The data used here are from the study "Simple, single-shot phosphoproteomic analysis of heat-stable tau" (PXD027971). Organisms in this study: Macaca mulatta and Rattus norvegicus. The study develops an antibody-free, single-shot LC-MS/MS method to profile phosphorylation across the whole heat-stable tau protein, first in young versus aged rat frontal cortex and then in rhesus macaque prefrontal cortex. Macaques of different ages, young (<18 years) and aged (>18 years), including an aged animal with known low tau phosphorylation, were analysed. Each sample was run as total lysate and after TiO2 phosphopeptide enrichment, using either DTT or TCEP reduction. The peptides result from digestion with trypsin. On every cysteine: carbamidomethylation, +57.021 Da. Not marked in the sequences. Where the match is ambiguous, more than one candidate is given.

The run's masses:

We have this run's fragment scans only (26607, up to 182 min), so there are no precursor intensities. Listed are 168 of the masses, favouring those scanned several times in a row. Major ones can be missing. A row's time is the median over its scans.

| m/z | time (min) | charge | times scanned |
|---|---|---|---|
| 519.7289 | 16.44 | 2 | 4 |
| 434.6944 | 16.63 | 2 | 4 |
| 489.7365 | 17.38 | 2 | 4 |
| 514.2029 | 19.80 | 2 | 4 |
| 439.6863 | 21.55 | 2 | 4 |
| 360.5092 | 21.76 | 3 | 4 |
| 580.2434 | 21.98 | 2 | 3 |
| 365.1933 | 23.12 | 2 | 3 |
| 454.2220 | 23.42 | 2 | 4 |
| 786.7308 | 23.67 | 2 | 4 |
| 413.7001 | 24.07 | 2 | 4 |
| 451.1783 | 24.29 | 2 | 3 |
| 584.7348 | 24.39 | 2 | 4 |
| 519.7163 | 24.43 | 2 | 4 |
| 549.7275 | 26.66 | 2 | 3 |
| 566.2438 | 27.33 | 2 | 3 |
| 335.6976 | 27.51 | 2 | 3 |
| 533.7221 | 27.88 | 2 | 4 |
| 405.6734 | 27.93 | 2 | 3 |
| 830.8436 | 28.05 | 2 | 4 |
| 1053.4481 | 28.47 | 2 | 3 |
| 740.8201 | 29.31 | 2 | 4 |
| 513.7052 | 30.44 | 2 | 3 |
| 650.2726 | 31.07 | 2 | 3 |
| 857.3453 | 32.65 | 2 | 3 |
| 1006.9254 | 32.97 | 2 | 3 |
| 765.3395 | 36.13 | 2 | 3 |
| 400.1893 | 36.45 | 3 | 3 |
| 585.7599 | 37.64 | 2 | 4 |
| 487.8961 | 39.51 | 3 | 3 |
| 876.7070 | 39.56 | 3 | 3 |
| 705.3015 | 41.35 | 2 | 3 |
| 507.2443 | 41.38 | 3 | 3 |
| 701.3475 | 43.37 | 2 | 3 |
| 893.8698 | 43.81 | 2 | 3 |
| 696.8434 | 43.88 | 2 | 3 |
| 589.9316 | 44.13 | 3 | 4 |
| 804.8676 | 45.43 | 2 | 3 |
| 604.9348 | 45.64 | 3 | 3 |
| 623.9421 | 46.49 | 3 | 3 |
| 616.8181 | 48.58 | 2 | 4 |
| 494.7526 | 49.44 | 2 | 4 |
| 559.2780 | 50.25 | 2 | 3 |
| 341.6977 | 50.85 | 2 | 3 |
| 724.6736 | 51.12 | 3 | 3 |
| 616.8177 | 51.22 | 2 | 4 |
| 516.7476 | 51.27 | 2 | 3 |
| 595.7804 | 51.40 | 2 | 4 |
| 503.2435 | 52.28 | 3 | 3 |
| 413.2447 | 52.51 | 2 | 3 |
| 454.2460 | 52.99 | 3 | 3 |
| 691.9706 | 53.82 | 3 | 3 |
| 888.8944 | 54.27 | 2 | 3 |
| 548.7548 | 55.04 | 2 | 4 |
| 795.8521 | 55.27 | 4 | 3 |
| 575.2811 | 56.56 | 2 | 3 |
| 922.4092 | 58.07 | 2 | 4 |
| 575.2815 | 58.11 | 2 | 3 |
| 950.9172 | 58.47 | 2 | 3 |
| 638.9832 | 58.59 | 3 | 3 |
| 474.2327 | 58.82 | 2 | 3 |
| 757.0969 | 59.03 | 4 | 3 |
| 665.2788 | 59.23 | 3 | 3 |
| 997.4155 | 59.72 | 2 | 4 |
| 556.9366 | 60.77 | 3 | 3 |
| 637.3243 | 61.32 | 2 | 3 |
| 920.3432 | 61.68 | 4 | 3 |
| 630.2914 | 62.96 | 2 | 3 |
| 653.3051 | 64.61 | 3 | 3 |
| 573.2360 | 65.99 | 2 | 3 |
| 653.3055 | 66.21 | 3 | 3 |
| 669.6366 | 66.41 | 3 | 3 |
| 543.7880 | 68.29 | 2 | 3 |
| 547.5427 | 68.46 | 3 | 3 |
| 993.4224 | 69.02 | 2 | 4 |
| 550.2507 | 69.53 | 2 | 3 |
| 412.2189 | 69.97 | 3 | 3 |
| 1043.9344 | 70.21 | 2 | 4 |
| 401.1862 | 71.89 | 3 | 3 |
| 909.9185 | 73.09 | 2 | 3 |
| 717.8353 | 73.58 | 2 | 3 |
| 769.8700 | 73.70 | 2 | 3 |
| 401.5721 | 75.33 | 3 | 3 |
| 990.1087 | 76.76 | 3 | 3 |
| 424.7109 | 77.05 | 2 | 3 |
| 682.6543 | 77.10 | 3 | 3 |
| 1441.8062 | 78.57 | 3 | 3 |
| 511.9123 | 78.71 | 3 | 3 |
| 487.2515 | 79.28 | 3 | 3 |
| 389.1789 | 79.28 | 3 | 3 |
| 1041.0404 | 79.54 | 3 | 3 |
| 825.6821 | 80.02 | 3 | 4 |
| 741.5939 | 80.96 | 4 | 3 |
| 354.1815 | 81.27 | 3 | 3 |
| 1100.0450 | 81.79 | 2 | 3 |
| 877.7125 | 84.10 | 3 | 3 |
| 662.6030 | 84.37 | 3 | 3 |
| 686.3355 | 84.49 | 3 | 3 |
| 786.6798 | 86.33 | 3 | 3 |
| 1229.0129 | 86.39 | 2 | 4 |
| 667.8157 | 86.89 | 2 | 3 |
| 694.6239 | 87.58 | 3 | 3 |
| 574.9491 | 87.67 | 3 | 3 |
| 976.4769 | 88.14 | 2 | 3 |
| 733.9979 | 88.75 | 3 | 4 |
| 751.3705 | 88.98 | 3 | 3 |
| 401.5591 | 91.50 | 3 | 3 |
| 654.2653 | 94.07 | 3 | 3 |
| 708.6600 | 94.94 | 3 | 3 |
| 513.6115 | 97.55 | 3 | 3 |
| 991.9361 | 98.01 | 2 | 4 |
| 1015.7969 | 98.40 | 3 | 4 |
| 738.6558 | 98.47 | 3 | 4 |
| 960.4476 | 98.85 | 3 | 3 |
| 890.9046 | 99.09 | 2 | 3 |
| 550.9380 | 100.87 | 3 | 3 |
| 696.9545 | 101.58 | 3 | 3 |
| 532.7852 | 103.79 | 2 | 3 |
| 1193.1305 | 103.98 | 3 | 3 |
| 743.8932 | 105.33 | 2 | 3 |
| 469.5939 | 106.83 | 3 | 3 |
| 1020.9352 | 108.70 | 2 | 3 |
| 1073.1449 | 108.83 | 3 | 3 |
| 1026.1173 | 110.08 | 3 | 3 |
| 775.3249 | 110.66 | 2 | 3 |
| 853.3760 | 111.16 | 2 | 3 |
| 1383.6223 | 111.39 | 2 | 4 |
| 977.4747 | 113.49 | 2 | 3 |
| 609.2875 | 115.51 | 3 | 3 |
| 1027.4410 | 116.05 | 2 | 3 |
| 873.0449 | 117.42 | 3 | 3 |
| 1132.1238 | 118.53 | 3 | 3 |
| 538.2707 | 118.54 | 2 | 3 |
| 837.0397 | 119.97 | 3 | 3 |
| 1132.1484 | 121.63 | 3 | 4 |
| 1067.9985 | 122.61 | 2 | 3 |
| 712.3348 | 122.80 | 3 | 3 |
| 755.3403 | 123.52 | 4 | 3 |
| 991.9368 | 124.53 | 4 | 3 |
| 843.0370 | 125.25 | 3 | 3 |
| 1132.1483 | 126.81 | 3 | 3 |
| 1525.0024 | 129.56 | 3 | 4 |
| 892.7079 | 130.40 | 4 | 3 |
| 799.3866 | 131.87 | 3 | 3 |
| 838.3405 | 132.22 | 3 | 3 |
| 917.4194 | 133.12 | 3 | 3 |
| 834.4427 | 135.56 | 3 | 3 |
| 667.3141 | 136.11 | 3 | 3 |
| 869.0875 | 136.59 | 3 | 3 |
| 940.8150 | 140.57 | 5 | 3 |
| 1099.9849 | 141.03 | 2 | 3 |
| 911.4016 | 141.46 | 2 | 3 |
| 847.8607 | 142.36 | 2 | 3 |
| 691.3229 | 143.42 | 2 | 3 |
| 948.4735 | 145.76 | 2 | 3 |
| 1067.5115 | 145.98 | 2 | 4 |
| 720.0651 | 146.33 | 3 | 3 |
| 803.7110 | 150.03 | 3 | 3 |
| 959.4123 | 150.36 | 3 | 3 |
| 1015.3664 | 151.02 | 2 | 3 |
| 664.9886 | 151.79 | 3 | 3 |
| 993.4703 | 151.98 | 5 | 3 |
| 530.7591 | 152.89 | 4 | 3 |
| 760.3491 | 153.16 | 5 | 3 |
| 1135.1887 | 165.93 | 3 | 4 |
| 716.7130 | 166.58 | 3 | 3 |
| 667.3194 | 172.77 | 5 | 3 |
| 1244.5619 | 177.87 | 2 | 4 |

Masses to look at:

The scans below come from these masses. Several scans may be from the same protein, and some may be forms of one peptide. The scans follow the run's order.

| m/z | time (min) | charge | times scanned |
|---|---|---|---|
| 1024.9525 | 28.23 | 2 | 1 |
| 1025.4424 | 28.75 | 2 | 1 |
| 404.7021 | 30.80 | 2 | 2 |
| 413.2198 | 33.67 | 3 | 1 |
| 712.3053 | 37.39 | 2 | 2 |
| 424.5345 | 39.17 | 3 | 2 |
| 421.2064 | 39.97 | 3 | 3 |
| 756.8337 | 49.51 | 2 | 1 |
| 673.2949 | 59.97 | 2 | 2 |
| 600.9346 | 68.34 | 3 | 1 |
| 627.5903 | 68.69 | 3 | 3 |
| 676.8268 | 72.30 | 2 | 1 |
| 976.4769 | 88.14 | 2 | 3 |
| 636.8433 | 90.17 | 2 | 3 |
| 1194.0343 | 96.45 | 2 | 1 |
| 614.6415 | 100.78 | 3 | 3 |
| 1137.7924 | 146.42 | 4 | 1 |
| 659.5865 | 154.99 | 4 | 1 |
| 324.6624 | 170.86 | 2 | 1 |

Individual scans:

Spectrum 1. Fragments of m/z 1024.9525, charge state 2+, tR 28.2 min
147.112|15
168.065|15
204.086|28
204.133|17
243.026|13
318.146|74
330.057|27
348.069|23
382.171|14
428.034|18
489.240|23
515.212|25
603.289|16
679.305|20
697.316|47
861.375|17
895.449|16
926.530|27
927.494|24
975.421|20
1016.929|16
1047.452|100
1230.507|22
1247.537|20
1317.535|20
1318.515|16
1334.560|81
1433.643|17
Peptide: GPSGTDTVSGQSNSGNNGNNGK
Match confidence: 0.90
Could also be: -
Ion assignments:
147.112|15 [y1]
168.065|15 [unassigned]
204.086|28 [unassigned]
204.133|17 [y2]
243.026|13 [unassigned]
318.146|74 [unassigned]
330.057|27 [unassigned]
348.069|23 [unassigned]
382.171|14 [b5-H2O]
428.034|18 [unassigned]
489.240|23 [y5]
515.212|25 [b6]
603.289|16 [y6]
679.305|20 [unassigned]
697.316|47 [b8-H2O]
861.375|17 [y9]
895.449|16 [unassigned]
926.530|27 [unassigned]
927.494|24 [unassigned]
975.421|20 [y10]
1016.929|16 [unassigned]
1047.452|100 [unassigned]
1230.507|22 [y13-NH3]
1247.537|20 [y13]
1317.535|20 [y14-NH3]
1318.515|16 [unassigned]
1334.560|81 [y14]
1433.643|17 [y15]

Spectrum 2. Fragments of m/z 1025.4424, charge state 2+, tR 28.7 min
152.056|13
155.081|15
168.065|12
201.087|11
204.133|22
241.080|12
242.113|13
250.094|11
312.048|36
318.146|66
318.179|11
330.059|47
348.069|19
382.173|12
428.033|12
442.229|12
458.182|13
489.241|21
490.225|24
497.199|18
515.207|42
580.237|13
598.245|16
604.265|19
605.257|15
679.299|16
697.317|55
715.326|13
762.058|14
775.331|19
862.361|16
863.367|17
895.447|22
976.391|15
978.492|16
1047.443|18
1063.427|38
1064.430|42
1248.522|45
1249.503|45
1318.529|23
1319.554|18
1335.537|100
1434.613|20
Relative to scan 1, this peptide measures about 0.98 Da heavier. The peaks in common include that scan's b6, y2 and y5. Shifted by that mass: that scan's y6 to 604.265, y9 to 862.361, y10 to 976.391, y13 to 1248.522, y14 to 1335.537.
Peptide: GPSGTDTVSGQSNSGNN[Deamidated]GNNGK
Match confidence: 0.75
Could also be: GPSGTDTVSGQSNSGNNGNN[Deamidated]GK, 0.10; GPSGTDTVSGQSNSGNNGN[Deamidated]NGK, 0.10
Positional isomers that this scan does not fully resolve.
Ion assignments for the first candidate:
152.056|13 [unassigned]
155.081|15 [b2]
168.065|12 [unassigned]
201.087|11 [unassigned]
204.133|22 [y2]
241.080|12 [unassigned]
242.113|13 [b3]
250.094|11 [unassigned]
312.048|36 [unassigned]
318.146|66 [unassigned]
318.179|11 [y3]
330.059|47 [unassigned]
348.069|19 [unassigned]
382.173|12 [b5-H2O]
428.033|12 [unassigned]
442.229|12 [unassigned]
458.182|13 [unassigned]
489.241|21 [y5]
490.225|24 [unassigned]
497.199|18 [b6-H2O]
515.207|42 [b6]
580.237|13 [unassigned]
598.245|16 [b7-H2O]
604.265|19 [y6]
605.257|15 [unassigned]
679.299|16 [unassigned]
697.317|55 [b8-H2O]
715.326|13 [b8]
762.058|14 [unassigned]
775.331|19 [y8]
862.361|16 [y9]
863.367|17 [y9 iso1]
895.447|22 [unassigned]
976.391|15 [y10]
978.492|16 [unassigned]
1047.443|18 [unassigned]
1063.427|38 [y11]
1064.430|42 [y11 iso1]
1248.522|45 [y13]
1249.503|45 [unassigned]
1318.529|23 [y14-NH3]
1319.554|18 [unassigned]
1335.537|100 [y14]
1434.613|20 [y15]

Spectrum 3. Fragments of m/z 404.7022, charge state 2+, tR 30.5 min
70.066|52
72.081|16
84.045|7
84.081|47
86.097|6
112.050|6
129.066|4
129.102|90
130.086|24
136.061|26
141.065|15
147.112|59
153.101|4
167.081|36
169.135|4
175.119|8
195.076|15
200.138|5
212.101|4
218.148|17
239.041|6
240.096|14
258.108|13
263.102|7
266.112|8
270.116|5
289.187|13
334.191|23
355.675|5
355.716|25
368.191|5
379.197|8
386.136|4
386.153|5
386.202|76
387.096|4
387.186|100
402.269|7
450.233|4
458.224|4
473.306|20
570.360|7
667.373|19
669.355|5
Peptide: AS[Phospho]PALAAK
Match confidence: 0.99
Could also be: -
Ion assignments:
70.066|52 [P immonium]
72.081|16 [unassigned]
84.045|7 [unassigned]
84.081|47 [K-NH3 immonium]
86.097|6 [L/I immonium]
112.050|6 [unassigned]
129.066|4 [unassigned]
129.102|90 [y1-H2O]
130.086|24 [y1-NH3]
136.061|26 [unassigned]
141.065|15 [b2-H3PO4]
147.112|59 [y1]
153.101|4 [unassigned]
167.081|36 [unassigned]
169.135|4 [unassigned]
175.119|8 [unassigned]
195.076|15 [unassigned]
200.138|5 [y2-H2O]
212.101|4 [unassigned]
218.148|17 [y2]
239.041|6 [b2]
240.096|14 [unassigned]
258.108|13 [unassigned]
263.102|7 [unassigned]
266.112|8 [unassigned]
270.116|5 [unassigned]
289.187|13 [y3]
334.191|23 [unassigned]
355.675|5 [unassigned]
355.716|25 [precursor-H3PO4²⁺]
368.191|5 [unassigned]
379.197|8 [unassigned]
386.136|4 [unassigned]
386.153|5 [unassigned]
386.202|76 [unassigned]
387.096|4 [unassigned]
387.186|100 [unassigned]
402.269|7 [y4]
450.233|4 [unassigned]
458.224|4 [unassigned]
473.306|20 [y5]
570.360|7 [y6]
667.373|19 [unassigned]
669.355|5 [unassigned]

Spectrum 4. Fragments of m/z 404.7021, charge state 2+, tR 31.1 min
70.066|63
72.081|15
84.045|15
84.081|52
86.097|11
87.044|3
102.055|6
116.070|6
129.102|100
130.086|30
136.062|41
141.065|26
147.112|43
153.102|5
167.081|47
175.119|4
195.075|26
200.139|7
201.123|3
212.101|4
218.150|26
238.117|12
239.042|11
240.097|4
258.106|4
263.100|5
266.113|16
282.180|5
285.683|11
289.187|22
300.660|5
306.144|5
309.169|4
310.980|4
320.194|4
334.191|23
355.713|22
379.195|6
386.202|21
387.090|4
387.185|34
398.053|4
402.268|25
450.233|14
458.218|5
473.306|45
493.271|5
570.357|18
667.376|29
The same precursor as scan 3. Shared peaks include scan 3's b2, y1, y2, y3, y4, y5 and y6.
Peptide: AS[Phospho]PALAAK
Match confidence: 0.99
Could also be: -
Ion assignments:
70.066|63 [P immonium]
72.081|15 [unassigned]
84.045|15 [unassigned]
84.081|52 [K-NH3 immonium]
86.097|11 [L/I immonium]
87.044|3 [unassigned]
102.055|6 [unassigned]
116.070|6 [unassigned]
129.102|100 [y1-H2O]
130.086|30 [y1-NH3]
136.062|41 [unassigned]
141.065|26 [b2-H3PO4]
147.112|43 [y1]
153.102|5 [unassigned]
167.081|47 [unassigned]
175.119|4 [unassigned]
195.075|26 [unassigned]
200.139|7 [y2-H2O]
201.123|3 [y2-NH3]
212.101|4 [unassigned]
218.150|26 [y2]
238.117|12 [b3-H3PO4]
239.042|11 [b2]
240.097|4 [unassigned]
258.106|4 [unassigned]
263.100|5 [unassigned]
266.113|16 [unassigned]
282.180|5 [PAL internal]
285.683|11 [y6²⁺]
289.187|22 [y3]
300.660|5 [unassigned]
306.144|5 [unassigned]
309.169|4 [unassigned]
310.980|4 [unassigned]
320.194|4 [y7-H3PO4²⁺]
334.191|23 [unassigned]
355.713|22 [precursor-H3PO4²⁺]
379.195|6 [unassigned]
386.202|21 [unassigned]
387.090|4 [unassigned]
387.185|34 [unassigned]
398.053|4 [unassigned]
402.268|25 [y4]
450.233|14 [unassigned]
458.218|5 [unassigned]
473.306|45 [y5]
493.271|5 [b6-H3PO4]
570.357|18 [y6]
667.376|29 [unassigned]

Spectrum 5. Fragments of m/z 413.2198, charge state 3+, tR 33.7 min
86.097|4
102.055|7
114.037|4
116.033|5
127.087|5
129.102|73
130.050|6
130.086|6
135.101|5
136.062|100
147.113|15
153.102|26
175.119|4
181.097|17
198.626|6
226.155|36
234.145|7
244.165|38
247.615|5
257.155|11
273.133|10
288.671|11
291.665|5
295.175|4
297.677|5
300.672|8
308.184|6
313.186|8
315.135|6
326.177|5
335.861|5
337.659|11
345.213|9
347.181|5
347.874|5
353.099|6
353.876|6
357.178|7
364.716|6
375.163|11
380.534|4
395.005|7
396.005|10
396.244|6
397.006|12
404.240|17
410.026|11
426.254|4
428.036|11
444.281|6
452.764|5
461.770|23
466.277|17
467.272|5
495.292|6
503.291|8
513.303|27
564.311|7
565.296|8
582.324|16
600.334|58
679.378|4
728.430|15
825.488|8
Peptide: VVNISSMMSLR at M+1
Match confidence: 0.30
Could also be: KPISSSDEVFK at M+1, 0.10; something unlisted, 0.60
Different peptides fit this precursor.
Ion assignments for the first candidate:
86.097|4 [L/I immonium]
102.055|7 [unassigned]
114.037|4 [unassigned]
116.033|5 [unassigned]
127.087|5 [unassigned]
129.102|73 [unassigned]
130.050|6 [unassigned]
130.086|6 [unassigned]
135.101|5 [unassigned]
136.062|100 [unassigned]
147.113|15 [unassigned]
153.102|26 [unassigned]
175.119|4 [y1]
181.097|17 [unassigned]
198.626|6 [unassigned]
226.155|36 [unassigned]
234.145|7 [unassigned]
244.165|38 [unassigned]
247.615|5 [unassigned]
257.155|11 [unassigned]
273.133|10 [unassigned]
288.671|11 [unassigned]
291.665|5 [unassigned]
295.175|4 [b3-H2O]
297.677|5 [unassigned]
300.672|8 [unassigned]
308.184|6 [unassigned]
313.186|8 [b3]
315.135|6 [unassigned]
326.177|5 [unassigned]
335.861|5 [unassigned]
337.659|11 [unassigned]
345.213|9 [unassigned]
347.181|5 [unassigned]
347.874|5 [unassigned]
353.099|6 [unassigned]
353.876|6 [unassigned]
357.178|7 [unassigned]
364.716|6 [unassigned]
375.163|11 [unassigned]
380.534|4 [unassigned]
395.005|7 [unassigned]
396.005|10 [unassigned]
396.244|6 [unassigned]
397.006|12 [unassigned]
404.240|17 [unassigned]
410.026|11 [unassigned]
426.254|4 [unassigned]
428.036|11 [unassigned]
444.281|6 [unassigned]
452.764|5 [unassigned]
461.770|23 [unassigned]
466.277|17 [unassigned]
467.272|5 [unassigned]
495.292|6 [b5-H2O]
503.291|8 [unassigned]
513.303|27 [b5]
564.311|7 [unassigned]
565.296|8 [unassigned]
582.324|16 [b6-H2O]
600.334|58 [b6]
679.378|4 [unassigned]
728.430|15 [unassigned]
825.488|8 [unassigned]

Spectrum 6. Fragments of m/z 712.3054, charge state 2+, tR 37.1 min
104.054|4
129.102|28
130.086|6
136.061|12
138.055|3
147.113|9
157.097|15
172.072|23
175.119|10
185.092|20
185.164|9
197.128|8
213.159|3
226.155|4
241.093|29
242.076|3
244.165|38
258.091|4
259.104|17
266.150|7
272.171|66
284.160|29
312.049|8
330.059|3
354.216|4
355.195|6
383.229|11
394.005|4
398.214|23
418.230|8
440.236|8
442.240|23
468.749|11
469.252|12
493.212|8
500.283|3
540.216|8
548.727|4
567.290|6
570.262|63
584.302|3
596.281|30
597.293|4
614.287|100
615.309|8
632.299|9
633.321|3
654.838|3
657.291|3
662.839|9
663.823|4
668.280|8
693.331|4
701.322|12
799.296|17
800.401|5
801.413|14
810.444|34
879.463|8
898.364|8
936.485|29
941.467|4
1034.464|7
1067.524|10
Peptide: NGSMGS[Phospho]PVNQQPK
Match confidence: 0.99
Could also be: -
Ion assignments:
104.054|4 [M immonium]
129.102|28 [y1-H2O]
130.086|6 [y1-NH3]
136.061|12 [unassigned]
138.055|3 [unassigned]
147.113|9 [y1]
157.097|15 [unassigned]
172.072|23 [b2]
175.119|10 [unassigned]
185.092|20 [unassigned]
185.164|9 [unassigned]
197.128|8 [unassigned]
213.159|3 [unassigned]
226.155|4 [y2-H2O]
241.093|29 [b3-H2O]
242.076|3 [b3-NH3]
244.165|38 [y2]
258.091|4 [unassigned]
259.104|17 [b3]
266.150|7 [unassigned]
272.171|66 [unassigned]
284.160|29 [unassigned]
312.049|8 [unassigned]
330.059|3 [unassigned]
354.216|4 [y3-H2O]
355.195|6 [y3-NH3]
383.229|11 [unassigned]
394.005|4 [unassigned]
398.214|23 [unassigned]
418.230|8 [unassigned]
440.236|8 [y8-H3PO4²⁺]
442.240|23 [unassigned]
468.749|11 [y9-H3PO4²⁺]
469.252|12 [y9-H3PO4²⁺ iso1]
493.212|8 [unassigned]
500.283|3 [y4]
540.216|8 [unassigned]
548.727|4 [unassigned]
567.290|6 [PVNQQ internal]
570.262|63 [unassigned]
584.302|3 [unassigned]
596.281|30 [unassigned]
597.293|4 [y5-NH3]
614.287|100 [unassigned]
615.309|8 [unassigned]
632.299|9 [unassigned]
633.321|3 [unassigned]
654.838|3 [unassigned]
657.291|3 [unassigned]
662.839|9 [unassigned]
663.823|4 [unassigned]
668.280|8 [unassigned]
693.331|4 [unassigned]
701.322|12 [unassigned]
799.296|17 [unassigned]
800.401|5 [unassigned]
801.413|14 [unassigned]
810.444|34 [y7]
879.463|8 [y8-H3PO4]
898.364|8 [unassigned]
936.485|29 [y9-H3PO4]
941.467|4 [unassigned]
1034.464|7 [y9]
1067.524|10 [y10-H3PO4]

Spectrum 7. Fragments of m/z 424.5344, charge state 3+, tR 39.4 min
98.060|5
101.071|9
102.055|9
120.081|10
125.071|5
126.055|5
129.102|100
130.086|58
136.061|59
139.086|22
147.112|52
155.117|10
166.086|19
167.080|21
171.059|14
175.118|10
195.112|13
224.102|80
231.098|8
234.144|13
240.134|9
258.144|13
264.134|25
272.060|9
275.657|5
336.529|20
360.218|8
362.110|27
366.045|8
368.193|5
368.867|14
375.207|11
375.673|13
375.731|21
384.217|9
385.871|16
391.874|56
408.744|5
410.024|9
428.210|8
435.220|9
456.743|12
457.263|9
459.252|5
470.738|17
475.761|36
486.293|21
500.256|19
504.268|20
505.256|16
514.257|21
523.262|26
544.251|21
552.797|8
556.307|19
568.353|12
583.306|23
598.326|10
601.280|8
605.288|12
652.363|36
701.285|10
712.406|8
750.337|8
Peptide: S[Phospho]PGTHRPPGASK
Match confidence: 0.99
Could also be: -
Ion assignments:
98.060|5 [unassigned]
101.071|9 [unassigned]
102.055|9 [unassigned]
120.081|10 [unassigned]
125.071|5 [unassigned]
126.055|5 [unassigned]
129.102|100 [y1-H2O]
130.086|58 [y1-NH3]
136.061|59 [unassigned]
139.086|22 [unassigned]
147.112|52 [y1]
155.117|10 [unassigned]
166.086|19 [unassigned]
167.080|21 [b2-H3PO4]
171.059|14 [unassigned]
175.118|10 [unassigned]
195.112|13 [unassigned]
224.102|80 [b3-H3PO4]
231.098|8 [unassigned]
234.144|13 [y2]
240.134|9 [unassigned]
258.144|13 [unassigned]
264.134|25 [unassigned]
272.060|9 [unassigned]
275.657|5 [unassigned]
336.529|20 [unassigned]
360.218|8 [unassigned]
362.110|27 [unassigned]
366.045|8 [unassigned]
368.193|5 [unassigned]
368.867|14 [y11³⁺]
375.207|11 [unassigned]
375.673|13 [unassigned]
375.731|21 [unassigned]
384.217|9 [unassigned]
385.871|16 [unassigned]
391.874|56 [precursor-H3PO4³⁺]
408.744|5 [unassigned]
410.024|9 [unassigned]
428.210|8 [unassigned]
435.220|9 [b9-H3PO4²⁺]
456.743|12 [unassigned]
457.263|9 [unassigned]
459.252|5 [y5]
470.738|17 [b10-H3PO4²⁺]
475.761|36 [y9²⁺]
486.293|21 [unassigned]
500.256|19 [unassigned]
504.268|20 [y10²⁺]
505.256|16 [unassigned]
514.257|21 [b11-H3PO4²⁺]
523.262|26 [unassigned]
544.251|21 [unassigned]
552.797|8 [y11²⁺]
556.307|19 [y6]
568.353|12 [unassigned]
583.306|23 [unassigned]
598.326|10 [unassigned]
601.280|8 [unassigned]
605.288|12 [unassigned]
652.363|36 [unassigned]
701.285|10 [unassigned]
712.406|8 [y7]
750.337|8 [unassigned]

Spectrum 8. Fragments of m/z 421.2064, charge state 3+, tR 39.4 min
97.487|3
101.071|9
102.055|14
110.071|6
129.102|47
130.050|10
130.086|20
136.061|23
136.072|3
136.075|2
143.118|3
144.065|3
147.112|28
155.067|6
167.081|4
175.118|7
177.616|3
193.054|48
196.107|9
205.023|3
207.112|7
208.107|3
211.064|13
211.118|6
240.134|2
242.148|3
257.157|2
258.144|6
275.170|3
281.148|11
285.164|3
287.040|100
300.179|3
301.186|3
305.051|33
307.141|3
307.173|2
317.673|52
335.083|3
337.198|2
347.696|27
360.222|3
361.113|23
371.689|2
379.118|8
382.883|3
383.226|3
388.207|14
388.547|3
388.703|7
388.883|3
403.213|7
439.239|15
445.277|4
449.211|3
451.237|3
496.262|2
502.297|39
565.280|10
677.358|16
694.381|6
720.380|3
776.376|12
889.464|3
Peptide: ARGPGGS[Phospho]PGGLQK
Match confidence: 0.99
Could also be: -
Ion assignments:
97.487|3 [unassigned]
101.071|9 [Q immonium]
102.055|14 [unassigned]
110.071|6 [unassigned]
129.102|47 [y1-H2O]
130.050|10 [unassigned]
130.086|20 [y1-NH3]
136.061|23 [unassigned]
136.072|3 [unassigned]
136.075|2 [unassigned]
143.118|3 [unassigned]
144.065|3 [unassigned]
147.112|28 [y1]
155.067|6 [unassigned]
167.081|4 [unassigned]
175.118|7 [unassigned]
177.616|3 [unassigned]
193.054|48 [unassigned]
196.107|9 [unassigned]
205.023|3 [unassigned]
207.112|7 [unassigned]
208.107|3 [unassigned]
211.064|13 [unassigned]
211.118|6 [b2-NH3]
240.134|2 [unassigned]
242.148|3 [unassigned]
257.157|2 [unassigned]
258.144|6 [y2-NH3]
275.170|3 [y2]
281.148|11 [unassigned]
285.164|3 [b3]
287.040|100 [unassigned]
300.179|3 [y6²⁺]
301.186|3 [unassigned]
305.051|33 [unassigned]
307.141|3 [unassigned]
307.173|2 [unassigned]
317.673|52 [unassigned]
335.083|3 [unassigned]
337.198|2 [unassigned]
347.696|27 [unassigned]
360.222|3 [unassigned]
361.113|23 [unassigned]
371.689|2 [unassigned]
379.118|8 [unassigned]
382.883|3 [unassigned]
383.226|3 [unassigned]
388.207|14 [unassigned]
388.547|3 [precursor-H3PO4³⁺]
388.703|7 [unassigned]
388.883|3 [precursor-H3PO4³⁺ iso1]
403.213|7 [unassigned]
439.239|15 [b5]
445.277|4 [y4]
449.211|3 [unassigned]
451.237|3 [unassigned]
496.262|2 [b6]
502.297|39 [y5]
565.280|10 [b7-H3PO4]
677.358|16 [unassigned]
694.381|6 [unassigned]
720.380|3 [unassigned]
776.376|12 [b10-H3PO4]
889.464|3 [b11-H3PO4]

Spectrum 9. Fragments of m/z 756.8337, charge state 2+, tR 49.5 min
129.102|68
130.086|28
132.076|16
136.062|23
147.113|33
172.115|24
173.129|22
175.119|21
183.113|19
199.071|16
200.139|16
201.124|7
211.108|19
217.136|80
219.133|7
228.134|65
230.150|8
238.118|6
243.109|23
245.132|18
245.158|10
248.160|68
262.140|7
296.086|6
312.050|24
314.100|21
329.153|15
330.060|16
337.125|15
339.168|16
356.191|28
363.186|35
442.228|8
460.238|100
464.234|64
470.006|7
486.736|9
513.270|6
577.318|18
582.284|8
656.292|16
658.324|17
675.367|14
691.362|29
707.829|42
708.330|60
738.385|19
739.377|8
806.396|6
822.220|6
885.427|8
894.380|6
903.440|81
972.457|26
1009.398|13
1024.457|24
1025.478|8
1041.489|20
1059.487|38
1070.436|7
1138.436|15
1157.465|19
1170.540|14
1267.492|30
Peptide: LNQSS[Phospho]PDNITDTK
Match confidence: 0.99
Could also be: -
Ion assignments:
129.102|68 [y1-H2O]
130.086|28 [y1-NH3]
132.076|16 [unassigned]
136.062|23 [unassigned]
147.113|33 [y1]
172.115|24 [unassigned]
173.129|22 [unassigned]
175.119|21 [unassigned]
183.113|19 [unassigned]
199.071|16 [unassigned]
200.139|16 [a2]
201.124|7 [unassigned]
211.108|19 [b2-NH3]
217.136|80 [unassigned]
219.133|7 [unassigned]
228.134|65 [b2]
230.150|8 [y2-H2O]
238.118|6 [unassigned]
243.109|23 [NQ internal]
245.132|18 [unassigned]
245.158|10 [unassigned]
248.160|68 [y2]
262.140|7 [unassigned]
296.086|6 [unassigned]
312.050|24 [unassigned]
314.100|21 [unassigned]
329.153|15 [unassigned]
330.060|16 [unassigned]
337.125|15 [unassigned]
339.168|16 [b3-NH3]
356.191|28 [b3]
363.186|35 [y3]
442.228|8 [unassigned]
460.238|100 [unassigned]
464.234|64 [y4]
470.006|7 [unassigned]
486.736|9 [y9-H3PO4²⁺]
513.270|6 [unassigned]
577.318|18 [y5]
582.284|8 [unassigned]
656.292|16 [PDNITD internal]
658.324|17 [unassigned]
675.367|14 [unassigned]
691.362|29 [y6]
707.829|42 [unassigned]
708.330|60 [unassigned]
738.385|19 [unassigned]
739.377|8 [unassigned]
806.396|6 [unassigned]
822.220|6 [unassigned]
885.427|8 [y8-H2O]
894.380|6 [unassigned]
903.440|81 [y8]
972.457|26 [y9-H3PO4]
1009.398|13 [unassigned]
1024.457|24 [unassigned]
1025.478|8 [unassigned]
1041.489|20 [unassigned]
1059.487|38 [y10-H3PO4]
1070.436|7 [y9]
1138.436|15 [unassigned]
1157.465|19 [y10]
1170.540|14 [unassigned]
1267.492|30 [unassigned]

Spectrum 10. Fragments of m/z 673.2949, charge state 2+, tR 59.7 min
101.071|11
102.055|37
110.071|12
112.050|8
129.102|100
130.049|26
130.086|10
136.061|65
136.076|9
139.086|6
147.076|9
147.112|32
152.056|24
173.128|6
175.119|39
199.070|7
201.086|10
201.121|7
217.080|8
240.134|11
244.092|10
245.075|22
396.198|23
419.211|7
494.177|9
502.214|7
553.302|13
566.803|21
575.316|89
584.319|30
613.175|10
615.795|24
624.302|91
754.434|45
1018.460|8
Peptide: unidentified

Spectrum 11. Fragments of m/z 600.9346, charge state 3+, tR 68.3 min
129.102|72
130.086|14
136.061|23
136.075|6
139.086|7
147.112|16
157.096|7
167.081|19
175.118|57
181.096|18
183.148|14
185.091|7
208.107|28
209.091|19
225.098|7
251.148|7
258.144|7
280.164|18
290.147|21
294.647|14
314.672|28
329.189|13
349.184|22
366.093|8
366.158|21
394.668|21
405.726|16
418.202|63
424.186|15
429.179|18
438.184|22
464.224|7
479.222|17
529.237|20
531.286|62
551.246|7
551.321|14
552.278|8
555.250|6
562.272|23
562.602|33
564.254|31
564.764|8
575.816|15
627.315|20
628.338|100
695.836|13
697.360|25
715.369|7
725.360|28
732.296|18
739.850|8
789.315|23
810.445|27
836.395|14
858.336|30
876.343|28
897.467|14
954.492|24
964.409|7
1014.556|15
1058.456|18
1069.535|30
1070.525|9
Peptide: QPSPSHDGSLS[Phospho]PLQDR
Match confidence: 0.98
Could also be: -
Ion assignments:
129.102|72 [unassigned]
130.086|14 [unassigned]
136.061|23 [unassigned]
136.075|6 [unassigned]
139.086|7 [unassigned]
147.112|16 [unassigned]
157.096|7 [PS-CO internal]
167.081|19 [PS-H2O internal]
175.118|57 [y1]
181.096|18 [unassigned]
183.148|14 [unassigned]
185.091|7 [PS internal]
208.107|28 [b2-H2O]
209.091|19 [b2-NH3]
225.098|7 [SH internal]
251.148|7 [unassigned]
258.144|7 [GSL internal]
280.164|18 [unassigned]
290.147|21 [y2]
294.647|14 [unassigned]
314.672|28 [y5²⁺]
329.189|13 [unassigned]
349.184|22 [y6-H3PO4²⁺]
366.093|8 [unassigned]
366.158|21 [b7-H2O²⁺]
394.668|21 [b8-H2O²⁺]
405.726|16 [y7-H3PO4²⁺]
418.202|63 [y3]
424.186|15 [unassigned]
429.179|18 [unassigned]
438.184|22 [b9-H2O²⁺]
464.224|7 [unassigned]
479.222|17 [b5-H2O]
529.237|20 [unassigned]
531.286|62 [y4]
551.246|7 [unassigned]
551.321|14 [unassigned]
552.278|8 [unassigned]
555.250|6 [unassigned]
562.272|23 [unassigned]
562.602|33 [unassigned]
564.254|31 [unassigned]
564.764|8 [unassigned]
575.816|15 [unassigned]
627.315|20 [unassigned]
628.338|100 [y5]
695.836|13 [y13-H3PO4²⁺]
697.360|25 [y6-H3PO4]
715.369|7 [unassigned]
725.360|28 [unassigned]
732.296|18 [b7-NH3]
739.850|8 [unassigned]
789.315|23 [b8-NH3]
810.445|27 [y7-H3PO4]
836.395|14 [unassigned]
858.336|30 [unassigned]
876.343|28 [b9-NH3]
897.467|14 [y8-H3PO4]
954.492|24 [y9-H3PO4]
964.409|7 [unassigned]
1014.556|15 [unassigned]
1058.456|18 [unassigned]
1069.535|30 [unassigned]
1070.525|9 [unassigned]

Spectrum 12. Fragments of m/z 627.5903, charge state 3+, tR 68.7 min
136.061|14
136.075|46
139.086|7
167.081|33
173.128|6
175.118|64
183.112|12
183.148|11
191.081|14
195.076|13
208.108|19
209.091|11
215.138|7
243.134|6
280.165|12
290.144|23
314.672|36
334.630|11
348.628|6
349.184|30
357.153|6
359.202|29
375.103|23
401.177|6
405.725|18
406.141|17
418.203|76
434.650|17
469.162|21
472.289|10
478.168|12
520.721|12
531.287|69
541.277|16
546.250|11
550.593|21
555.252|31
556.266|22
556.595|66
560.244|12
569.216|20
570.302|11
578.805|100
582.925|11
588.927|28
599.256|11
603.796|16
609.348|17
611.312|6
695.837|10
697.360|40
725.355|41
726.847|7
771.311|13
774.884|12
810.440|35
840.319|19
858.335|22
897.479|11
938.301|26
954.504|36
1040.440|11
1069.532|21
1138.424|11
Relative to scan 11, the neutral mass is about 79.97 Da heavier. Recurring here: that scan's y1, y2, y3, y4 and y5²⁺.
Peptide: QPS[Phospho]PSHDGSLS[Phospho]PLQDR
Match confidence: 0.98
Could also be: -
Ion assignments:
136.061|14 [unassigned]
136.075|46 [unassigned]
139.086|7 [unassigned]
167.081|33 [unassigned]
173.128|6 [unassigned]
175.118|64 [y1]
183.112|12 [unassigned]
183.148|11 [unassigned]
191.081|14 [unassigned]
195.076|13 [unassigned]
208.108|19 [b2-H2O]
209.091|11 [b2-NH3]
215.138|7 [unassigned]
243.134|6 [unassigned]
280.165|12 [unassigned]
290.144|23 [y2]
314.672|36 [y5²⁺]
334.630|11 [unassigned]
348.628|6 [b6-H2O²⁺]
349.184|30 [y6-H3PO4²⁺]
357.153|6 [unassigned]
359.202|29 [unassigned]
375.103|23 [b3-H2O]
401.177|6 [y3-NH3]
405.725|18 [y7-H3PO4²⁺]
406.141|17 [b7-H2O²⁺]
418.203|76 [y3]
434.650|17 [b8-H2O²⁺]
469.162|21 [unassigned]
472.289|10 [unassigned]
478.168|12 [b9-H2O²⁺]
520.721|12 [unassigned]
531.287|69 [y4]
541.277|16 [unassigned]
546.250|11 [unassigned]
550.593|21 [unassigned]
555.252|31 [unassigned]
556.266|22 [unassigned]
556.595|66 [unassigned]
560.244|12 [unassigned]
569.216|20 [unassigned]
570.302|11 [unassigned]
578.805|100 [unassigned]
582.925|11 [unassigned]
588.927|28 [unassigned]
599.256|11 [unassigned]
603.796|16 [y11-H3PO4²⁺]
609.348|17 [unassigned]
611.312|6 [y5-NH3]
695.837|10 [y13-H3PO4²⁺]
697.360|40 [y6-H3PO4]
725.355|41 [unassigned]
726.847|7 [unassigned]
771.311|13 [unassigned]
774.884|12 [unassigned]
810.440|35 [y7-H3PO4]
840.319|19 [unassigned]
858.335|22 [unassigned]
897.479|11 [y8-H3PO4]
938.301|26 [unassigned]
954.504|36 [y9-H3PO4]
1040.440|11 [unassigned]
1069.532|21 [y10-H3PO4]
1138.424|11 [unassigned]

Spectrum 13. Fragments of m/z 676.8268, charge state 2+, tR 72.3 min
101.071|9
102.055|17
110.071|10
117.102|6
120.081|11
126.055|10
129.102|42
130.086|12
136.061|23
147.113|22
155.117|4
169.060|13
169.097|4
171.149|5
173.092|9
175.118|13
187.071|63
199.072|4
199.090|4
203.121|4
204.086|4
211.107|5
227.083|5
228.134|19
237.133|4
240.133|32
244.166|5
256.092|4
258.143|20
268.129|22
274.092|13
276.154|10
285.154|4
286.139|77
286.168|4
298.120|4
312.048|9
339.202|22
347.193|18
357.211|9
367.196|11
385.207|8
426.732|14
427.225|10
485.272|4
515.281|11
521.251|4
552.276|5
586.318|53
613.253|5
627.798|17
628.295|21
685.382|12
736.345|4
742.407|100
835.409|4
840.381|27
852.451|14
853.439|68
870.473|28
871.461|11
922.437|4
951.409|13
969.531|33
Peptide: EGVVQGVAS[Phospho]VAEK
Match confidence: 0.99
Could also be: -
Ion assignments:
101.071|9 [Q immonium]
102.055|17 [a1]
110.071|10 [unassigned]
117.102|6 [unassigned]
120.081|11 [unassigned]
126.055|10 [unassigned]
129.102|42 [y1-H2O]
130.086|12 [y1-NH3]
136.061|23 [unassigned]
147.113|22 [y1]
155.117|4 [unassigned]
169.060|13 [b2-H2O]
169.097|4 [unassigned]
171.149|5 [unassigned]
173.092|9 [unassigned]
175.118|13 [unassigned]
187.071|63 [b2]
199.072|4 [unassigned]
199.090|4 [unassigned]
203.121|4 [unassigned]
204.086|4 [unassigned]
211.107|5 [unassigned]
227.083|5 [unassigned]
228.134|19 [VQ internal]
237.133|4 [unassigned]
240.133|32 [unassigned]
244.166|5 [unassigned]
256.092|4 [unassigned]
258.143|20 [a3]
268.129|22 [b3-H2O]
274.092|13 [unassigned]
276.154|10 [y2]
285.154|4 [VQG internal]
286.139|77 [b3]
286.168|4 [unassigned]
298.120|4 [unassigned]
312.048|9 [unassigned]
339.202|22 [unassigned]
347.193|18 [y3]
357.211|9 [a4]
367.196|11 [b4-H2O]
385.207|8 [b4]
426.732|14 [unassigned]
427.225|10 [unassigned]
485.272|4 [y10-H3PO4²⁺]
515.281|11 [y5-H3PO4]
521.251|4 [unassigned]
552.276|5 [b6-H2O]
586.318|53 [y6-H3PO4]
613.253|5 [y5]
627.798|17 [unassigned]
628.295|21 [unassigned]
685.382|12 [y7-H3PO4]
736.345|4 [unassigned]
742.407|100 [y8-H3PO4]
835.409|4 [unassigned]
840.381|27 [y8]
852.451|14 [unassigned]
853.439|68 [unassigned]
870.473|28 [y9-H3PO4]
871.461|11 [unassigned]
922.437|4 [unassigned]
951.409|13 [y9-NH3]
969.531|33 [y10-H3PO4]

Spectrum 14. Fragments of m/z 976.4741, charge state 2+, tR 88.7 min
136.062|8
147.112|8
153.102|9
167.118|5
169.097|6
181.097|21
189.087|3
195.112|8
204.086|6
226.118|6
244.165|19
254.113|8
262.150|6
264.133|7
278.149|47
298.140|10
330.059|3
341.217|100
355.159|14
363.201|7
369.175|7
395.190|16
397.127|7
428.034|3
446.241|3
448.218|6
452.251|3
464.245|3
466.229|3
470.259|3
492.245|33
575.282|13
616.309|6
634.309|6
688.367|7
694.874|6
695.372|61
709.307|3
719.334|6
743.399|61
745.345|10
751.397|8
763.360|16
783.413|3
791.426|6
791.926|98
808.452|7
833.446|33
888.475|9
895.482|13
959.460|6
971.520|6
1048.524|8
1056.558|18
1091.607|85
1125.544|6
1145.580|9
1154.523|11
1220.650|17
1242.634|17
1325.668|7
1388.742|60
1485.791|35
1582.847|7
Peptide: STT[Phospho]PPPAEPVSLPQEPPK
Match confidence: 0.95
Could also be: -
Ion assignments:
136.062|8 [unassigned]
147.112|8 [y1]
153.102|9 [unassigned]
167.118|5 [PP-CO internal]
169.097|6 [PA internal]
181.097|21 [unassigned]
189.087|3 [b2]
195.112|8 [PP internal]
204.086|6 [unassigned]
226.118|6 [PQ internal]
244.165|19 [y2]
254.113|8 [unassigned]
262.150|6 [unassigned]
264.133|7 [unassigned]
278.149|47 [unassigned]
298.140|10 [PAE internal]
330.059|3 [unassigned]
341.217|100 [y3]
355.159|14 [PQE internal]
363.201|7 [PPPA internal]
369.175|7 [b4-H3PO4]
395.190|16 [PPAE internal]
397.127|7 [unassigned]
428.034|3 [unassigned]
446.241|3 [unassigned]
448.218|6 [unassigned]
452.251|3 [y4-H2O]
464.245|3 [unassigned]
466.229|3 [b5-H3PO4]
470.259|3 [y4]
492.245|33 [PPPAE internal]
575.282|13 [unassigned]
616.309|6 [unassigned]
634.309|6 [unassigned]
688.367|7 [unassigned]
694.874|6 [y13²⁺]
695.372|61 [y6]
709.307|3 [unassigned]
719.334|6 [unassigned]
743.399|61 [y14²⁺]
745.345|10 [unassigned]
751.397|8 [unassigned]
763.360|16 [b8-H3PO4]
783.413|3 [y15-NH3²⁺]
791.426|6 [y7-NH3]
791.926|98 [y15²⁺]
808.452|7 [y7]
833.446|33 [y16-H3PO4²⁺]
888.475|9 [unassigned]
895.482|13 [y8]
959.460|6 [unassigned]
971.520|6 [unassigned]
1048.524|8 [unassigned]
1056.558|18 [unassigned]
1091.607|85 [y10]
1125.544|6 [unassigned]
1145.580|9 [unassigned]
1154.523|11 [unassigned]
1220.650|17 [y11]
1242.634|17 [unassigned]
1325.668|7 [unassigned]
1388.742|60 [y13]
1485.791|35 [y14]
1582.847|7 [y15]

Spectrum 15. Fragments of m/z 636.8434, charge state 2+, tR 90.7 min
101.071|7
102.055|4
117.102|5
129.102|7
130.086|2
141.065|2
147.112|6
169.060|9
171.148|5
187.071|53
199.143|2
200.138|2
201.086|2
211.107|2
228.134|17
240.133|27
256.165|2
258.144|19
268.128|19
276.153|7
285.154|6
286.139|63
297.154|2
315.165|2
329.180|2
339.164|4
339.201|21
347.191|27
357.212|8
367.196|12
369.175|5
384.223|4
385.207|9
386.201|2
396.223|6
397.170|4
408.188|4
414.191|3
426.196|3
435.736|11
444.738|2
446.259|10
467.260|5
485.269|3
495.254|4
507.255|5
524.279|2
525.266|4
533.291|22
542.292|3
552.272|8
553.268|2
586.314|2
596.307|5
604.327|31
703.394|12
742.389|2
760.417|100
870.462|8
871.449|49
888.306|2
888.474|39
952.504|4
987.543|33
Relative to scan 13, this peptide measures about 79.97 Da lighter. Recurring here: that scan's b2, b3, b4, y1, y2 and y3. Shifted by that mass: that scan's y5 to 533.291, y8 to 760.417.
Peptide: EGVVQGVASVAEK
Match confidence: 0.99
Could also be: -
Ion assignments:
101.071|7 [Q immonium]
102.055|4 [a1]
117.102|5 [unassigned]
129.102|7 [y1-H2O]
130.086|2 [y1-NH3]
141.065|2 [unassigned]
147.112|6 [y1]
169.060|9 [b2-H2O]
171.148|5 [VV-CO internal]
187.071|53 [b2]
199.143|2 [VV internal]
200.138|2 [VQ-CO internal]
201.086|2 [AE internal]
211.107|2 [unassigned]
228.134|17 [VQ internal]
240.133|27 [unassigned]
256.165|2 [GVV internal]
258.144|19 [a3]
268.128|19 [b3-H2O]
276.153|7 [y2]
285.154|6 [VQG internal]
286.139|63 [b3]
297.154|2 [unassigned]
315.165|2 [GVAS internal]
329.180|2 [y3-H2O]
339.164|4 [unassigned]
339.201|21 [unassigned]
347.191|27 [y3]
357.212|8 [a4]
367.196|12 [b4-H2O]
369.175|5 [unassigned]
384.223|4 [GVVQ internal]
385.207|9 [b4]
386.201|2 [unassigned]
396.223|6 [unassigned]
397.170|4 [unassigned]
408.188|4 [unassigned]
414.191|3 [unassigned]
426.196|3 [unassigned]
435.736|11 [y9-H2O²⁺]
444.738|2 [y9²⁺]
446.259|10 [y4]
467.260|5 [unassigned]
485.269|3 [y10-H2O²⁺]
495.254|4 [b5-H2O]
507.255|5 [unassigned]
524.279|2 [unassigned]
525.266|4 [unassigned]
533.291|22 [y5]
542.292|3 [unassigned]
552.272|8 [b6-H2O]
553.268|2 [unassigned]
586.314|2 [y6-H2O]
596.307|5 [unassigned]
604.327|31 [y6]
703.394|12 [y7]
742.389|2 [unassigned]
760.417|100 [y8]
870.462|8 [y9-H2O]
871.449|49 [y9-NH3]
888.306|2 [unassigned]
888.474|39 [y9]
952.504|4 [unassigned]
987.543|33 [y10]

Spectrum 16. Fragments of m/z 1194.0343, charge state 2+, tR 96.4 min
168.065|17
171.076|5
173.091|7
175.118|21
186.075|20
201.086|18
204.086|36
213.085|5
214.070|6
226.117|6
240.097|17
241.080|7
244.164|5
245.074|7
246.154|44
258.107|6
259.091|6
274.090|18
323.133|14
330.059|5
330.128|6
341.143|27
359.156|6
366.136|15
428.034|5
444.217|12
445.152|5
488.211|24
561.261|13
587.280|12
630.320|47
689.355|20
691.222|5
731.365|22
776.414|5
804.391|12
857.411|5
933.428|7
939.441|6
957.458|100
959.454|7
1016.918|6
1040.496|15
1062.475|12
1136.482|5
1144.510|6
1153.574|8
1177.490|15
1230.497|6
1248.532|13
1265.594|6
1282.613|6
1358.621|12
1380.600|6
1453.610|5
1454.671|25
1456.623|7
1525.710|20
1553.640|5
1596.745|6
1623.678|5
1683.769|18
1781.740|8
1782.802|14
Peptide: EQTFVSAAGDELT[Phospho]PETPTQER at M+1
Match confidence: 0.99
Could also be: -
Ion assignments:
168.065|17 [unassigned]
171.076|5 [unassigned]
173.091|7 [unassigned]
175.118|21 [y1]
186.075|20 [unassigned]
201.086|18 [unassigned]
204.086|36 [unassigned]
213.085|5 [unassigned]
214.070|6 [unassigned]
226.117|6 [unassigned]
240.097|17 [b2-H2O]
241.080|7 [b2-NH3]
244.164|5 [unassigned]
245.074|7 [DE internal]
246.154|44 [unassigned]
258.107|6 [b2]
259.091|6 [unassigned]
274.090|18 [unassigned]
323.133|14 [unassigned]
330.059|5 [unassigned]
330.128|6 [unassigned]
341.143|27 [b3-H2O]
359.156|6 [b3]
366.136|15 [unassigned]
428.034|5 [unassigned]
444.217|12 [unassigned]
445.152|5 [unassigned]
488.211|24 [b4-H2O]
561.261|13 [unassigned]
587.280|12 [b5-H2O]
630.320|47 [y5]
689.355|20 [unassigned]
691.222|5 [unassigned]
731.365|22 [y6]
776.414|5 [unassigned]
804.391|12 [unassigned]
857.411|5 [unassigned]
933.428|7 [unassigned]
939.441|6 [y8-H2O]
957.458|100 [y8]
959.454|7 [unassigned]
1016.918|6 [unassigned]
1040.496|15 [y9-H3PO4]
1062.475|12 [unassigned]
1136.482|5 [unassigned]
1144.510|6 [unassigned]
1153.574|8 [y10-H3PO4]
1177.490|15 [unassigned]
1230.497|6 [unassigned]
1248.532|13 [unassigned]
1265.594|6 [unassigned]
1282.613|6 [y11-H3PO4]
1358.621|12 [unassigned]
1380.600|6 [y11]
1453.610|5 [unassigned]
1454.671|25 [y13-H3PO4]
1456.623|7 [unassigned]
1525.710|20 [y14-H3PO4]
1553.640|5 [unassigned]
1596.745|6 [y15-H3PO4]
1623.678|5 [y14]
1683.769|18 [y16-H3PO4]
1781.740|8 [y16]
1782.802|14 [unassigned]

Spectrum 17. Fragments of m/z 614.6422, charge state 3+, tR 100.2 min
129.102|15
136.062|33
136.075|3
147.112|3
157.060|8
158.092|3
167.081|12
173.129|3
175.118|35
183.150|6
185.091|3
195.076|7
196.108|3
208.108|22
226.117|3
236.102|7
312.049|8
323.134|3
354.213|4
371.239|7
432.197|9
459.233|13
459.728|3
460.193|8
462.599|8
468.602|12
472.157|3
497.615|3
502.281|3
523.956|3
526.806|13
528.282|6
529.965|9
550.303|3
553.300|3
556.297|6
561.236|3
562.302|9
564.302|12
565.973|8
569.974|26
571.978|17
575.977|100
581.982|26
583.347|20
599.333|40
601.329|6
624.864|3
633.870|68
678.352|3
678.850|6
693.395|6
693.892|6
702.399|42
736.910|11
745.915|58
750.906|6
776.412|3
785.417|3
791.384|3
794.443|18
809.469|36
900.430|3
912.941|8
Peptide: SS[Phospho]PSHTISRPIPMPVR
Match confidence: 0.65
Could also be: S[Phospho]SPSHTISRPIPMPVR, 0.30
Positional isomers that this scan does not fully resolve.
Ion assignments for the first candidate:
129.102|15 [unassigned]
136.062|33 [unassigned]
136.075|3 [unassigned]
147.112|3 [unassigned]
157.060|8 [b2-H3PO4]
158.092|3 [y1-NH3]
167.081|12 [PS-H2O internal]
173.129|3 [unassigned]
175.118|35 [y1]
183.150|6 [unassigned]
185.091|3 [PS internal]
195.076|7 [unassigned]
196.108|3 [unassigned]
208.108|22 [unassigned]
226.117|3 [unassigned]
236.102|7 [unassigned]
312.049|8 [unassigned]
323.134|3 [unassigned]
354.213|4 [y3-NH3]
371.239|7 [y3]
432.197|9 [unassigned]
459.233|13 [unassigned]
459.728|3 [unassigned]
460.193|8 [unassigned]
462.599|8 [unassigned]
468.602|12 [unassigned]
472.157|3 [unassigned]
497.615|3 [y13³⁺]
502.281|3 [y4]
523.956|3 [unassigned]
526.806|13 [y9²⁺]
528.282|6 [unassigned]
529.965|9 [y14³⁺]
550.303|3 [unassigned]
553.300|3 [unassigned]
556.297|6 [unassigned]
561.236|3 [unassigned]
562.302|9 [unassigned]
564.302|12 [unassigned]
565.973|8 [unassigned]
569.974|26 [unassigned]
571.978|17 [unassigned]
575.977|100 [unassigned]
581.982|26 [precursor-H3PO4³⁺]
583.347|20 [y10²⁺]
599.333|40 [y5]
601.329|6 [unassigned]
624.864|3 [y11-H2O²⁺]
633.870|68 [y11²⁺]
678.352|3 [unassigned]
678.850|6 [unassigned]
693.395|6 [y12-H2O²⁺]
693.892|6 [y12-NH3²⁺]
702.399|42 [y12²⁺]
736.910|11 [y13-H2O²⁺]
745.915|58 [y13²⁺]
750.906|6 [unassigned]
776.412|3 [unassigned]
785.417|3 [b15-H3PO4²⁺]
791.384|3 [unassigned]
794.443|18 [y14²⁺]
809.469|36 [y7]
900.430|3 [unassigned]
912.941|8 [unassigned]

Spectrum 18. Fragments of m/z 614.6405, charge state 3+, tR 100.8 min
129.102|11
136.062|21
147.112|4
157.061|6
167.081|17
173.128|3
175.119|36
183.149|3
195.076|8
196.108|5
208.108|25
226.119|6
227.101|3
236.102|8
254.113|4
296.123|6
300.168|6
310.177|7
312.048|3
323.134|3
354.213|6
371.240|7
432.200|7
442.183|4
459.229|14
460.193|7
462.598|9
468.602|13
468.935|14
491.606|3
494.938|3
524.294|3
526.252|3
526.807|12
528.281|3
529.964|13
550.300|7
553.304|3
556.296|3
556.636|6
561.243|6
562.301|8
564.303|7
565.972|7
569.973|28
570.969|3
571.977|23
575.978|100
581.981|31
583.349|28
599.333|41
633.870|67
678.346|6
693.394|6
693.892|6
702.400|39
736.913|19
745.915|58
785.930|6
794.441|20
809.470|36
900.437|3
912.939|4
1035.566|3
Peptide: SS[Phospho]PSHTISRPIPMPVR
Match confidence: 0.70
Could also be: S[Phospho]SPSHTISRPIPMPVR, 0.30
Positional isomers that this scan does not fully resolve.
Ion assignments for the first candidate:
129.102|11 [unassigned]
136.062|21 [unassigned]
147.112|4 [unassigned]
157.061|6 [b2-H3PO4]
167.081|17 [unassigned]
173.128|3 [unassigned]
175.119|36 [y1]
183.149|3 [unassigned]
195.076|8 [unassigned]
196.108|5 [unassigned]
208.108|25 [unassigned]
226.119|6 [unassigned]
227.101|3 [unassigned]
236.102|8 [unassigned]
254.113|4 [b3-H3PO4]
296.123|6 [unassigned]
300.168|6 [y5²⁺]
310.177|7 [unassigned]
312.048|3 [unassigned]
323.134|3 [unassigned]
354.213|6 [y3-NH3]
371.240|7 [y3]
432.200|7 [unassigned]
442.183|4 [unassigned]
459.229|14 [unassigned]
460.193|7 [unassigned]
462.598|9 [unassigned]
468.602|13 [unassigned]
468.935|14 [unassigned]
491.606|3 [unassigned]
494.938|3 [unassigned]
524.294|3 [unassigned]
526.252|3 [unassigned]
526.807|12 [y9²⁺]
528.281|3 [unassigned]
529.964|13 [y14³⁺]
550.300|7 [unassigned]
553.304|3 [unassigned]
556.296|3 [unassigned]
556.636|6 [unassigned]
561.243|6 [unassigned]
562.301|8 [unassigned]
564.303|7 [unassigned]
565.972|7 [unassigned]
569.973|28 [unassigned]
570.969|3 [unassigned]
571.977|23 [unassigned]
575.978|100 [unassigned]
581.981|31 [precursor-H3PO4³⁺]
583.349|28 [y10²⁺]
599.333|41 [y5]
633.870|67 [y11²⁺]
678.346|6 [unassigned]
693.394|6 [y12-H2O²⁺]
693.892|6 [y12-NH3²⁺]
702.400|39 [y12²⁺]
736.913|19 [y13-H2O²⁺]
745.915|58 [y13²⁺]
785.930|6 [y14-NH3²⁺]
794.441|20 [y14²⁺]
809.470|36 [y7]
900.437|3 [unassigned]
912.939|4 [unassigned]
1035.566|3 [y9-NH3]

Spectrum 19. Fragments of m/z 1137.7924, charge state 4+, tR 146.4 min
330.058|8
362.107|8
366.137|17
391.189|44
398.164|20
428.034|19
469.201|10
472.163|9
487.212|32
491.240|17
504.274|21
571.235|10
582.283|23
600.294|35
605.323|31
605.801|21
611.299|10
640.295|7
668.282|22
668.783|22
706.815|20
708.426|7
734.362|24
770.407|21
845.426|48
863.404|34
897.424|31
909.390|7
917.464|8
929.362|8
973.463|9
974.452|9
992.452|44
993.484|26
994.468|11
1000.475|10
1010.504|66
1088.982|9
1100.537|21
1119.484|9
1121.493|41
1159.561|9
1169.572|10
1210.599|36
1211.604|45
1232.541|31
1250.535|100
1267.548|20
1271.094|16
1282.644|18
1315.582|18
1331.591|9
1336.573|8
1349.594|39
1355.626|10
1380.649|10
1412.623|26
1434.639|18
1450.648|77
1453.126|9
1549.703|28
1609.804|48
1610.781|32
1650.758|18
Peptide: unknown

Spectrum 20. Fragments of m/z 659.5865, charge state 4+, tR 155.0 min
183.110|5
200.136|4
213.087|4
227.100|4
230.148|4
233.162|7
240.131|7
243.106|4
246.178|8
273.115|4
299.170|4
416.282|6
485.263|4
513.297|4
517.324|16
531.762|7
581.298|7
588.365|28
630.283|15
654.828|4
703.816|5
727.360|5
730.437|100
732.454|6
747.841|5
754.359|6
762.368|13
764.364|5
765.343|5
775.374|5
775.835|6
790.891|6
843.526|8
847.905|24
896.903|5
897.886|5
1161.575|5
Peptide: TKEQAS[Phospho]HLGGAVFSGAGNIAAATGLVK
Match confidence: 0.85
Could also be: T[Phospho]KEQASHLGGAVFSGAGNIAAATGLVK, 0.05
Positional isomers that this scan does not fully resolve.
Ion assignments for the first candidate:
183.110|5 [unassigned]
200.136|4 [y4-NH3²⁺]
213.087|4 [unassigned]
227.100|4 [unassigned]
230.148|4 [b2]
233.162|7 [unassigned]
240.131|7 [unassigned]
243.106|4 [AGN internal]
246.178|8 [y2]
273.115|4 [SGAG internal]
299.170|4 [NIA internal]
416.282|6 [y4]
485.263|4 [unassigned]
513.297|4 [unassigned]
517.324|16 [y5]
531.762|7 [b11-H3PO4²⁺]
581.298|7 [b12-H3PO4²⁺]
588.365|28 [y6]
630.283|15 [b12²⁺]
654.828|4 [b13-H3PO4²⁺]
703.816|5 [b13²⁺]
727.360|5 [unassigned]
730.437|100 [y8]
732.454|6 [unassigned]
747.841|5 [unassigned]
754.359|6 [unassigned]
762.368|13 [b16-H3PO4²⁺]
764.364|5 [b7-H3PO4]
765.343|5 [unassigned]
775.374|5 [unassigned]
775.835|6 [b15²⁺]
790.891|6 [b17-H3PO4²⁺]
843.526|8 [y9]
847.905|24 [b18-H3PO4²⁺]
896.903|5 [b18²⁺]
897.886|5 [unassigned]
1161.575|5 [b12-H3PO4]

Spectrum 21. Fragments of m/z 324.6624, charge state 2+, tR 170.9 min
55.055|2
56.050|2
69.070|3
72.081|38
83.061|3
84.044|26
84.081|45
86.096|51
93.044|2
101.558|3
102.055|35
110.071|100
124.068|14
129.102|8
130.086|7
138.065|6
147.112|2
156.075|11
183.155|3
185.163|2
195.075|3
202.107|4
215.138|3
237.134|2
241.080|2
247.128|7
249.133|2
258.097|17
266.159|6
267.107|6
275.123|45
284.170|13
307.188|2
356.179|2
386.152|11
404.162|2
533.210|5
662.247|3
Peptide: no reliable match

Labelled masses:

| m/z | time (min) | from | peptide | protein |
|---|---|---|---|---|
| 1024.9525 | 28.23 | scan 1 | GPSGTDTVSGQSNSGNNGNNGK | Trinucleotide repeat containing adaptor 6B (G7N3X3) |
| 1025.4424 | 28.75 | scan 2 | GPSGTDTVSGQSNSGNN[Deamidated]GNNGK (site uncertain) | Trinucleotide repeat containing adaptor 6B (G7N3X3) |
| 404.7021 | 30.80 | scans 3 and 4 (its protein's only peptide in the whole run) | AS[Phospho]PALAAK | STAM (rests on one peptide) |
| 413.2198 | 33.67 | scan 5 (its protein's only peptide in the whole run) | VVNISSMMSLR at M+1 (only a guess) | Carbonyl reductase (NADPH) (A0A8J8XFZ1), if the peptide is right (rests on one peptide) |
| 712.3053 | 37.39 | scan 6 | NGSMGS[Phospho]PVNQQPK | FAM219A |
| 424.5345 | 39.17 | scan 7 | S[Phospho]PGTHRPPGASK | CCDC9 |
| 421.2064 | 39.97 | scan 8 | ARGPGGS[Phospho]PGGLQK | PPP1R14A |
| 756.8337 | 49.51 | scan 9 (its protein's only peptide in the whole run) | LNQSS[Phospho]PDNITDTK | CAMSAP2 (rests on one peptide) |
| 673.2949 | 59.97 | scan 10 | unlabelled | - |
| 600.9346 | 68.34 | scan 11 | QPSPSHDGSLS[Phospho]PLQDR | PPP1R14A |
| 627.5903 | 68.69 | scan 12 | QPS[Phospho]PSHDGSLS[Phospho]PLQDR | PPP1R14A |
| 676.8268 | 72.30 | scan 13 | EGVVQGVAS[Phospho]VAEK | Beta-synuclein (A0A8J8Y699) |
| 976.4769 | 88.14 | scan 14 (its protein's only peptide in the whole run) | STT[Phospho]PPPAEPVSLPQEPPK | G3BP2 (rests on one peptide) |
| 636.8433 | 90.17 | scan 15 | EGVVQGVASVAEK | Beta-synuclein (A0A8J8Y699) |
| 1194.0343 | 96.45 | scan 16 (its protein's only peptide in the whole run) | EQTFVSAAGDELT[Phospho]PETPTQER at M+1 | PRUNE2 (rests on one peptide) |
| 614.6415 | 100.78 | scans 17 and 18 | SS[Phospho]PSHTISRPIPMPVR (site uncertain) | DTNA |
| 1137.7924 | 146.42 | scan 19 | unlabelled | - |
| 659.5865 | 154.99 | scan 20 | TKEQAS[Phospho]HLGGAVFSGAGNIAAATGLVK (site uncertain) | Beta-synuclein (A0A8J8Y699) |
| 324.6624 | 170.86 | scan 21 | unlabelled | - |

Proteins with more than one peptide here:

- Scans 8, 11 and 12: 2 peptides of Protein phosphatase 1 regulatory subunit 14 (PPP1R14A, F6XFX8). These scans cover residues 20-32 and 126-141 of its 147 residues.
- Scans 13, 15 and 20: 2 peptides of Beta-synuclein (EGK_17180, A0A8J8Y699). These scans cover residues 46-85 of its 134 residues.